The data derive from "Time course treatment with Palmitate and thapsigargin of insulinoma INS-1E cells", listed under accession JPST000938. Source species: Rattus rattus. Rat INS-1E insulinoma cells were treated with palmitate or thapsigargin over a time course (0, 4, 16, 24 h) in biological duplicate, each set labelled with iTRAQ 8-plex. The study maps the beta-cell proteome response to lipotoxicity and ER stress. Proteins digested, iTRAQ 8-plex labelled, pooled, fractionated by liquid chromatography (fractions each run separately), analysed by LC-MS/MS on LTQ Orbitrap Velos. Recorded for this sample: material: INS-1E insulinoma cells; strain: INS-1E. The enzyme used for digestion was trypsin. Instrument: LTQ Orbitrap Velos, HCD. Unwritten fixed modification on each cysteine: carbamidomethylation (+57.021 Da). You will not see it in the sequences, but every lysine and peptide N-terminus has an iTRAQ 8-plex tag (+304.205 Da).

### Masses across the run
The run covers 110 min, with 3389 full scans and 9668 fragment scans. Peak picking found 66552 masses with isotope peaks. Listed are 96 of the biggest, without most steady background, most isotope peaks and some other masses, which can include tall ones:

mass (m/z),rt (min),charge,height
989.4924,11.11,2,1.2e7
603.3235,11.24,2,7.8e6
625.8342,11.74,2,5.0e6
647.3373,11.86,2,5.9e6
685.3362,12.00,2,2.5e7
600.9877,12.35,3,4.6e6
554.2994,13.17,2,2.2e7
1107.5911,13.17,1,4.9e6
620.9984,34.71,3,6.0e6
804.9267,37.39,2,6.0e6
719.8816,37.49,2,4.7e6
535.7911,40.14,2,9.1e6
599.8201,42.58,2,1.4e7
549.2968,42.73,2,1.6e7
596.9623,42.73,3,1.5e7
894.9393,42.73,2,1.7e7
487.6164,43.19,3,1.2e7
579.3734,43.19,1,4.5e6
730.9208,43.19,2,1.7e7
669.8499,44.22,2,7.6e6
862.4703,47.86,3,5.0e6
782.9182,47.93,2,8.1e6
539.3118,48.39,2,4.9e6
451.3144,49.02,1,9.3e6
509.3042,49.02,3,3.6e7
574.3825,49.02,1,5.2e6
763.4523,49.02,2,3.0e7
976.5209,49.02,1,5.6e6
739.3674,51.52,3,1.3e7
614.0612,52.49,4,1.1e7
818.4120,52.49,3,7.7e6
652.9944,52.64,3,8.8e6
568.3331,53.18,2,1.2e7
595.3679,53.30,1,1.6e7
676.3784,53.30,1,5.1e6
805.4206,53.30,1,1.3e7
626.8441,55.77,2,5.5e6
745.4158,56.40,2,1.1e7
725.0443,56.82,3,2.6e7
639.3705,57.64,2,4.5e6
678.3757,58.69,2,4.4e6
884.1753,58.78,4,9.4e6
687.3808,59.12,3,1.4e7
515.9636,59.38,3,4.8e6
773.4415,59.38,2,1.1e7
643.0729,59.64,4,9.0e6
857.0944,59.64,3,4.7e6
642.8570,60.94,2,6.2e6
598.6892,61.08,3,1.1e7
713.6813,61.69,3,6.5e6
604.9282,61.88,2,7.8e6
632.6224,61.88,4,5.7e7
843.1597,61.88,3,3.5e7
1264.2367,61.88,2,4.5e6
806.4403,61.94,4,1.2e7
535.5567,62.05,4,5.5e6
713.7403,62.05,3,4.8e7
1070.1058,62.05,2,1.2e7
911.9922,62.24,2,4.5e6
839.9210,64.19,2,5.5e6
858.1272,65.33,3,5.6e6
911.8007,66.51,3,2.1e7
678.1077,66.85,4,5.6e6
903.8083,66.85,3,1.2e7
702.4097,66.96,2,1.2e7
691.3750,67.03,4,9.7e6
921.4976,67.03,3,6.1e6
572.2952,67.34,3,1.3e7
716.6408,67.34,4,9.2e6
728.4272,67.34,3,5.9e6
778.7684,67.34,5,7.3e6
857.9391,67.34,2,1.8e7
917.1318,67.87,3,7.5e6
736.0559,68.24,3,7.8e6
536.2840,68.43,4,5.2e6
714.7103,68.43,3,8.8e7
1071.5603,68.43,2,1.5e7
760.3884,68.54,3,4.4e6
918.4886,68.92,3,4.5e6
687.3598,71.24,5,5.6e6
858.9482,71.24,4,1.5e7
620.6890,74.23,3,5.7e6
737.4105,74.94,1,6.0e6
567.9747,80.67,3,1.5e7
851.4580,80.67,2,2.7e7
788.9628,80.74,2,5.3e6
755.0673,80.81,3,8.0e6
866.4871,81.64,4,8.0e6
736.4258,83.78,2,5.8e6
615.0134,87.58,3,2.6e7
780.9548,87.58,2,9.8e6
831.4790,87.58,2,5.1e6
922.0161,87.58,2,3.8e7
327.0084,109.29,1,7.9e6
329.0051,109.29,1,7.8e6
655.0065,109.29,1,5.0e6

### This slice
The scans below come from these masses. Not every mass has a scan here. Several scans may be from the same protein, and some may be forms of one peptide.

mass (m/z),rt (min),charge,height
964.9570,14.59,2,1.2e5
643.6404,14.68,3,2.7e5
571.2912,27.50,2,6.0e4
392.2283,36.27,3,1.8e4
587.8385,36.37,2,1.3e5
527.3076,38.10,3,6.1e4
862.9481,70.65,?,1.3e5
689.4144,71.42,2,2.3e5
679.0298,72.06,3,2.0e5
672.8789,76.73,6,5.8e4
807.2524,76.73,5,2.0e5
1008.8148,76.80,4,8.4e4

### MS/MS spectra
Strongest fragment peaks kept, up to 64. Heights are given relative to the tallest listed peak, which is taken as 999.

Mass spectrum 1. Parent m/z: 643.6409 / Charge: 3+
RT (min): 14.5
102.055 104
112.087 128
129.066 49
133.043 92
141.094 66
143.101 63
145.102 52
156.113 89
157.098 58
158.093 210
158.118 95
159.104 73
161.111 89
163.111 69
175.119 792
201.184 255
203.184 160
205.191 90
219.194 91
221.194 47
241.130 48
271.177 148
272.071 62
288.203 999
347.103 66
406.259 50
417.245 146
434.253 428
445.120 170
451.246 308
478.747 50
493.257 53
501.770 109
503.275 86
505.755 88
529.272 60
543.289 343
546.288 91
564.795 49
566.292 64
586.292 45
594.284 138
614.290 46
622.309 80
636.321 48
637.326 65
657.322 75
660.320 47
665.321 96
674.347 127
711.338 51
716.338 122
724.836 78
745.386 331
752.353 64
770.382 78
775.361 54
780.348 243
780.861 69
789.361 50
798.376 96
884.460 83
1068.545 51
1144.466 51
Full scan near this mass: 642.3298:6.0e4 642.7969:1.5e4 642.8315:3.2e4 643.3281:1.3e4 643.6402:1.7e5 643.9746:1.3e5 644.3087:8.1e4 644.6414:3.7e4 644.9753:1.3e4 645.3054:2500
Match: ECADM(+15.99)TRAQEELR
Certainty: 99%
Alternative assignments: none close
Fragment ions:
102.055  immonium E
112.087  immonium R-NH3
133.043  immonium C(cam)
158.093  y(1)-NH3
175.119  y(1)
271.177  y(2)-NH3
288.203  y(2)
347.103  CAD internal
406.259  a(1)
417.245  y(3)
434.253  b(1)
451.246  y(7)++
493.257  y(8)-NH3++
501.770  y(8)++
546.288  y(4)
566.292  a(2)
594.284  b(2)
622.309  precursor-CH4SO+++
637.326  a(3)
657.322  y(5)-NH3
665.321  b(3)
674.347  y(5)
745.386  y(6)
752.353  a(4)
780.348  b(4)
884.460  y(7)-NH3

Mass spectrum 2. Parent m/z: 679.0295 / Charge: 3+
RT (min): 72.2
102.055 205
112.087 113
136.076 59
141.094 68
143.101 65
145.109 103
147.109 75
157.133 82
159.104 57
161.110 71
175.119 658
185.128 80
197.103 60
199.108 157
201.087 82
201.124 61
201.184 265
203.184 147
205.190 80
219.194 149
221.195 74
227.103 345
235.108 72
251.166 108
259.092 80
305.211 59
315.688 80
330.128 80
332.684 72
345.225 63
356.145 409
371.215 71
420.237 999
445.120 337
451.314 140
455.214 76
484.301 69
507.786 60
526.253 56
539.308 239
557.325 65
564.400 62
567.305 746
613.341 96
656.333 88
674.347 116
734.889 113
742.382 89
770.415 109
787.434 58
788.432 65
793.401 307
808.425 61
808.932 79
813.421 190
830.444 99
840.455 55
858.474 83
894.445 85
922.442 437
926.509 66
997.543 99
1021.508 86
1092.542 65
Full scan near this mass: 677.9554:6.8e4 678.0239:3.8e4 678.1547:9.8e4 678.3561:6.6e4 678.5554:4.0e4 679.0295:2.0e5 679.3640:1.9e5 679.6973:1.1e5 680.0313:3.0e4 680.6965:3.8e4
Match: DFPEEVAIAEELGRR
Certainty: 99%
Alternative assignments: none close
Fragment ions:
102.055  immonium E
112.087  immonium R-NH3
157.133  AI-CO internal
175.119  y(1)
185.128  AI internal
199.108  PE-CO internal
201.087  AE internal
227.103  PE internal
251.166  y(4)++
259.092  EE internal
305.211  cleaved tag
315.688  y(5)++
330.128  AEE internal
356.145  PEE internal
371.215  y(3)-NH3
420.237  b(1)
455.214  PEEV internal
484.301  y(4)-NH3
507.786  y(9)++
526.253  PEEVA internal
539.308  a(2)
557.325  y(10)++
567.305  b(2)
613.341  y(5)-NH3
734.889  y(13)++
742.382  y(6)-NH3
793.401  b(4)
808.425  y(14)++
808.932  y(14)++ isotope
813.421  y(7)-NH3
830.444  y(7)
894.445  a(5)
922.442  b(5)
926.509  y(8)-NH3
997.543  y(9)-NH3
1021.508  b(6)
1092.542  b(7)

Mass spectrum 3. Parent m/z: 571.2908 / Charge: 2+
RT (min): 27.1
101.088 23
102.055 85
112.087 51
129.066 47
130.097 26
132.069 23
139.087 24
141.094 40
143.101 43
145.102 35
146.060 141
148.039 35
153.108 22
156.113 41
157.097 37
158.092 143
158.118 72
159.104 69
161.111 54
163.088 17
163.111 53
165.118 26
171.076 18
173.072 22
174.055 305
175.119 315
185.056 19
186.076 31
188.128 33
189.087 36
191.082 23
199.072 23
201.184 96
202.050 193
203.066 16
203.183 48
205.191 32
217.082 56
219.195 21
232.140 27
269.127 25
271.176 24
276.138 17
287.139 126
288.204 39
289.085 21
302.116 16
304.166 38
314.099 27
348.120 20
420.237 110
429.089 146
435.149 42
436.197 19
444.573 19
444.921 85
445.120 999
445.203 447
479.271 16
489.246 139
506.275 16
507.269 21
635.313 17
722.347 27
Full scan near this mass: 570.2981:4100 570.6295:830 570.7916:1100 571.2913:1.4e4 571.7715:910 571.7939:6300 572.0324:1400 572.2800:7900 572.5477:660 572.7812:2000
Match: DSEAM(+15.99)LR
Certainty: 85%
Alternative assignments: none close
Fragment ions:
102.055  immonium E
112.087  immonium R-NH3
158.092  y(1)-NH3
175.119  y(1)
271.176  y(2)-NH3
288.204  y(2)
420.237  b(1)
479.271  a(2)
506.275  y(4)
507.269  b(2)
635.313  y(5)
722.347  y(6)

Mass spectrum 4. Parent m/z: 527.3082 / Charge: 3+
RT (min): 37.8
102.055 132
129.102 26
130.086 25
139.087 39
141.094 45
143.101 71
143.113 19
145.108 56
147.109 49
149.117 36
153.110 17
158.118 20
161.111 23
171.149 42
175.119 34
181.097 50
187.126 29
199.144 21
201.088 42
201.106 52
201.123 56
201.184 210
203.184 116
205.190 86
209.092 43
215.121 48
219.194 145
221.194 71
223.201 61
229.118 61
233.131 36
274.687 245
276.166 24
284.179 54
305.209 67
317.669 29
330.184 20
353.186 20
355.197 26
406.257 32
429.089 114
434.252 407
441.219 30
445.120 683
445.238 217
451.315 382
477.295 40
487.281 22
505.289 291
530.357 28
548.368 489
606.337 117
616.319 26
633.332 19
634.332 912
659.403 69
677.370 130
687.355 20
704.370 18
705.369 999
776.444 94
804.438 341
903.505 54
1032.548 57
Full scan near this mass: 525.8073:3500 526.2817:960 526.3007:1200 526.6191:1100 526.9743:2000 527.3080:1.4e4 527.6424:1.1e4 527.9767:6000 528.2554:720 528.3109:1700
Match: EAEAVVEPK
Certainty: 99%
Alternative assignments: none close
Fragment ions:
102.055  immonium E
171.149  VV-CO internal
199.144  VV internal
201.088  AE internal
201.123  VE-CO internal
229.118  VE internal
274.687  y(2)++
305.209  cleaved tag
406.257  a(1)
434.252  b(1)
451.315  y(1)
477.295  a(2)
487.281  b(2)-H2O
505.289  b(2)
530.357  y(2)-H2O
548.368  y(2)
606.337  a(3)
616.319  b(3)-H2O
634.332  b(3)
659.403  y(3)-H2O
677.370  a(4)
687.355  b(4)-H2O
705.369  b(4)
776.444  a(5)
804.438  b(5)
903.505  b(6)
1032.548  b(7)

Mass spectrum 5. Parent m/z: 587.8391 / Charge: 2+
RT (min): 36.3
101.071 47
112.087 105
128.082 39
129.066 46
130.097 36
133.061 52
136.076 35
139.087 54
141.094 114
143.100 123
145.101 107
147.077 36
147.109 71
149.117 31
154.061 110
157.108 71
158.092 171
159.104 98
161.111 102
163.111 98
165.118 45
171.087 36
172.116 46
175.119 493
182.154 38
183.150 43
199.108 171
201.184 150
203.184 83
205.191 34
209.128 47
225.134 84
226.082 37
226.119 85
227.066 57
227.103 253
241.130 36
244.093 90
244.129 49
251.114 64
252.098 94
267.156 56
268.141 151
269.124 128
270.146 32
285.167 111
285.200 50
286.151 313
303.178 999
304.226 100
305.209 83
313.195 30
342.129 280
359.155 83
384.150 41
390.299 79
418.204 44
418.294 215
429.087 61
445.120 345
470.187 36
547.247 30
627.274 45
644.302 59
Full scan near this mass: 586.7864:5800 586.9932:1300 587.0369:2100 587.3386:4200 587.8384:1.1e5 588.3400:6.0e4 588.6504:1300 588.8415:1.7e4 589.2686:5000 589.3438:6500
Match: ILPEDQR
Certainty: 85%
Alternative assignments: IIPEDQR (prob. 10%)
These differ only by I and L, which have the same mass.
Fragment ions, assuming the first:
101.071  immonium Q
112.087  immonium R-NH3
157.108  y(1)-H2O
158.092  y(1)-NH3
175.119  y(1)
285.167  y(2)-H2O
286.151  y(2)-NH3
303.178  y(2)
305.209  cleaved tag
342.129  PED internal
390.299  a(1)
418.204  y(3)
418.294  b(1)
470.187  PEDQ internal
547.247  y(4)
627.274  y(5)-NH3
644.302  y(5)

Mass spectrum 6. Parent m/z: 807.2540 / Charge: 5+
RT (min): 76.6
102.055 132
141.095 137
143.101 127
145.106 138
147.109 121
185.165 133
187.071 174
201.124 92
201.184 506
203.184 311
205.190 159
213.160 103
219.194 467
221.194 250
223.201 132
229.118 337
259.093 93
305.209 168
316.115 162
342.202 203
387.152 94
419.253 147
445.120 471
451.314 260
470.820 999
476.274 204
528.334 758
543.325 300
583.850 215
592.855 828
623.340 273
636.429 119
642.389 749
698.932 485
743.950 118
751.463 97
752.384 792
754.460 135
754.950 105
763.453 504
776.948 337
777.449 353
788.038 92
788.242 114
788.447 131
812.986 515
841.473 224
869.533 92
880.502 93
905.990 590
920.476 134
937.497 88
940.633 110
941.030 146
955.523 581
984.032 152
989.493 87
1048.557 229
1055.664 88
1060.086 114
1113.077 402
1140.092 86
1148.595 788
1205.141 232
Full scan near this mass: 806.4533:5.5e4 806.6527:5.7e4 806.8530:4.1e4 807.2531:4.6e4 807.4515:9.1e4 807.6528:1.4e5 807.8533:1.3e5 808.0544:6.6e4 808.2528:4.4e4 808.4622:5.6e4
Match: NGFEPASLKEEVGEEAIVELVENGKK
Certainty: 99%
Alternative assignments: none close
Fragment ions:
102.055  immonium E
185.165  IV-CO internal
187.071  GE internal
201.124  SL internal
213.160  IV internal
229.118  EV internal
259.093  EE internal
305.209  cleaved tag
316.115  GEE internal
342.202  IVE internal
387.152  GEEA internal
419.253  b(1)
451.314  y(1)
470.820  y(3)++
476.274  b(2)
583.850  y(5)-NH3++
623.340  b(3)
752.384  b(4)
776.948  b(9)++
777.449  b(9)++ isotope
841.473  b(10)++
905.990  b(11)++
920.476  b(6)
940.633  y(3)
955.523  b(12)++
984.032  b(13)++
989.493  b(7)-H2O
1048.557  b(14)++
1113.077  b(15)++
1140.092  b(16)-NH3++
1148.595  b(16)++
1205.141  b(17)++

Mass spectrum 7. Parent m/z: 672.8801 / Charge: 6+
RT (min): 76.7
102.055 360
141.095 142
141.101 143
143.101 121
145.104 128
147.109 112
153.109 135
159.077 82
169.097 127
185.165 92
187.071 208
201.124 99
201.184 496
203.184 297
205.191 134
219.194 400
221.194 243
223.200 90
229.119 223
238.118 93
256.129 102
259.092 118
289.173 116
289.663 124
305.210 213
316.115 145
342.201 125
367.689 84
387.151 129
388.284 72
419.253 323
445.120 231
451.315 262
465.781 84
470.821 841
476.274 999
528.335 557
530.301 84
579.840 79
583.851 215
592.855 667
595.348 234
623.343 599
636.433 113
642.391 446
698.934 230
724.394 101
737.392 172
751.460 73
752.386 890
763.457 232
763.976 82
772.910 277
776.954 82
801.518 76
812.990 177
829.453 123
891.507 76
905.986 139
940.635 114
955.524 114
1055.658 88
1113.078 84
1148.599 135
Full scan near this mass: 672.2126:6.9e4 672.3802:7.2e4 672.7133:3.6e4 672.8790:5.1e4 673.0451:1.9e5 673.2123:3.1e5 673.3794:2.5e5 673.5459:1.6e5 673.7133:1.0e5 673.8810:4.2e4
Same neutral mass as scan 6, at another charge and at about the same time. Recurring here: that scan's b(9)++, b(11)++, b(12)++, b(15)++, b(16)++, y(1), y(3) and y(3)++.
Match: NGFEPASLKEEVGEEAIVELVENGKK
Certainty: 90%
Alternative assignments: none close
Fragment ions:
102.055  immonium E
238.118  PAS-H2O internal
256.129  PAS internal
305.210  cleaved tag
316.115  GEE internal
342.201  IVE internal
387.151  GEEA internal
419.253  b(1)
451.315  y(1)
470.821  y(3)++
476.274  b(2)
583.851  y(5)-NH3++
595.348  a(3)
623.343  b(3)
724.394  a(4)
752.386  b(4)
776.954  b(9)++
801.518  PASLK internal
905.986  b(11)++
940.635  y(3)
955.524  b(12)++
1113.078  b(15)++
1148.599  b(16)++

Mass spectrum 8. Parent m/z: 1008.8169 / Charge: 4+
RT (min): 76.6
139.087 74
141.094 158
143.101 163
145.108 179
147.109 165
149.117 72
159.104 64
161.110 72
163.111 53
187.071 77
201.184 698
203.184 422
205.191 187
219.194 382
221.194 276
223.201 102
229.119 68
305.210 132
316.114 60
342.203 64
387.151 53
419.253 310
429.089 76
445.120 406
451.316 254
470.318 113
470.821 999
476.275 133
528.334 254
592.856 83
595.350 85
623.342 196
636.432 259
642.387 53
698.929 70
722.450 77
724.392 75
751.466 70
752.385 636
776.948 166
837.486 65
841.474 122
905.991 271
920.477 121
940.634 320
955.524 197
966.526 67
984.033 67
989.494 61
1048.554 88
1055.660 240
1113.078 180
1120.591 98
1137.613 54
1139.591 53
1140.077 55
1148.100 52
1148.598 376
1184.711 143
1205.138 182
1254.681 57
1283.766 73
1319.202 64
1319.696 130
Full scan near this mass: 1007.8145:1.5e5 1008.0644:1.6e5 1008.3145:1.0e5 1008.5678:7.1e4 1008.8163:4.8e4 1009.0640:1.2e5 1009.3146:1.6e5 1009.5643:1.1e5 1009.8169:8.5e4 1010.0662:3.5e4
The same neutral mass as scan 7, at another charge and at about the same time. Recurring here: scan 7's b(9)++, b(11)++, b(12)++, b(15)++, b(16)++, y(1), y(3) and y(3)++.
Match: NGFEPASLKEEVGEEAIVELVENGKK
Certainty: 99%
Alternative assignments: none close
Fragment ions:
187.071  GE internal
229.119  EV internal
305.210  cleaved tag
316.114  GEE internal
342.203  IVE internal
387.151  GEEA internal
419.253  b(1)
451.316  y(1)
470.821  y(3)++
476.275  b(2)
595.350  a(3)
623.342  b(3)
724.392  a(4)
752.385  b(4)
776.948  b(9)++
841.474  b(10)++
905.991  b(11)++
920.477  b(6)
940.634  y(3)
955.524  b(12)++
984.033  b(13)++
989.494  b(7)-H2O
1048.554  b(14)++
1113.078  b(15)++
1120.591  b(8)
1139.591  b(16)-H2O++
1140.077  b(16)-NH3++
1148.598  b(16)++
1205.138  b(17)++
1254.681  b(18)++
1319.202  b(19)++
1319.696  b(19)++ isotope

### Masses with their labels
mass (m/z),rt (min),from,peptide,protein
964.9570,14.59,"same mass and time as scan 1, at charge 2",ECADM(+15.99)TRAQEELR,Tceal6
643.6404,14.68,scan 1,ECADM(+15.99)TRAQEELR,Tceal6
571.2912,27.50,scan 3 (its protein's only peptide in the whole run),DSEAM(+15.99)LR,Spg11 (rests on one peptide)
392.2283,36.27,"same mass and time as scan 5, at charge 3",ILPEDQR,Crybg3
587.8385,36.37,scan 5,ILPEDQR,Crybg3
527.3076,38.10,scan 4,EAEAVVEPK,Pam
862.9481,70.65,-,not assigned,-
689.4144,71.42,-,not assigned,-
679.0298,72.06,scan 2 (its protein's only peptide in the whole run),DFPEEVAIAEELGRR,Gcg (rests on one peptide)
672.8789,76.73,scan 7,NGFEPASLKEEVGEEAIVELVENGKK,Myh9
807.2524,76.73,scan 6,NGFEPASLKEEVGEEAIVELVENGKK,Myh9
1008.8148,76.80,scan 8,NGFEPASLKEEVGEEAIVELVENGKK,Myh9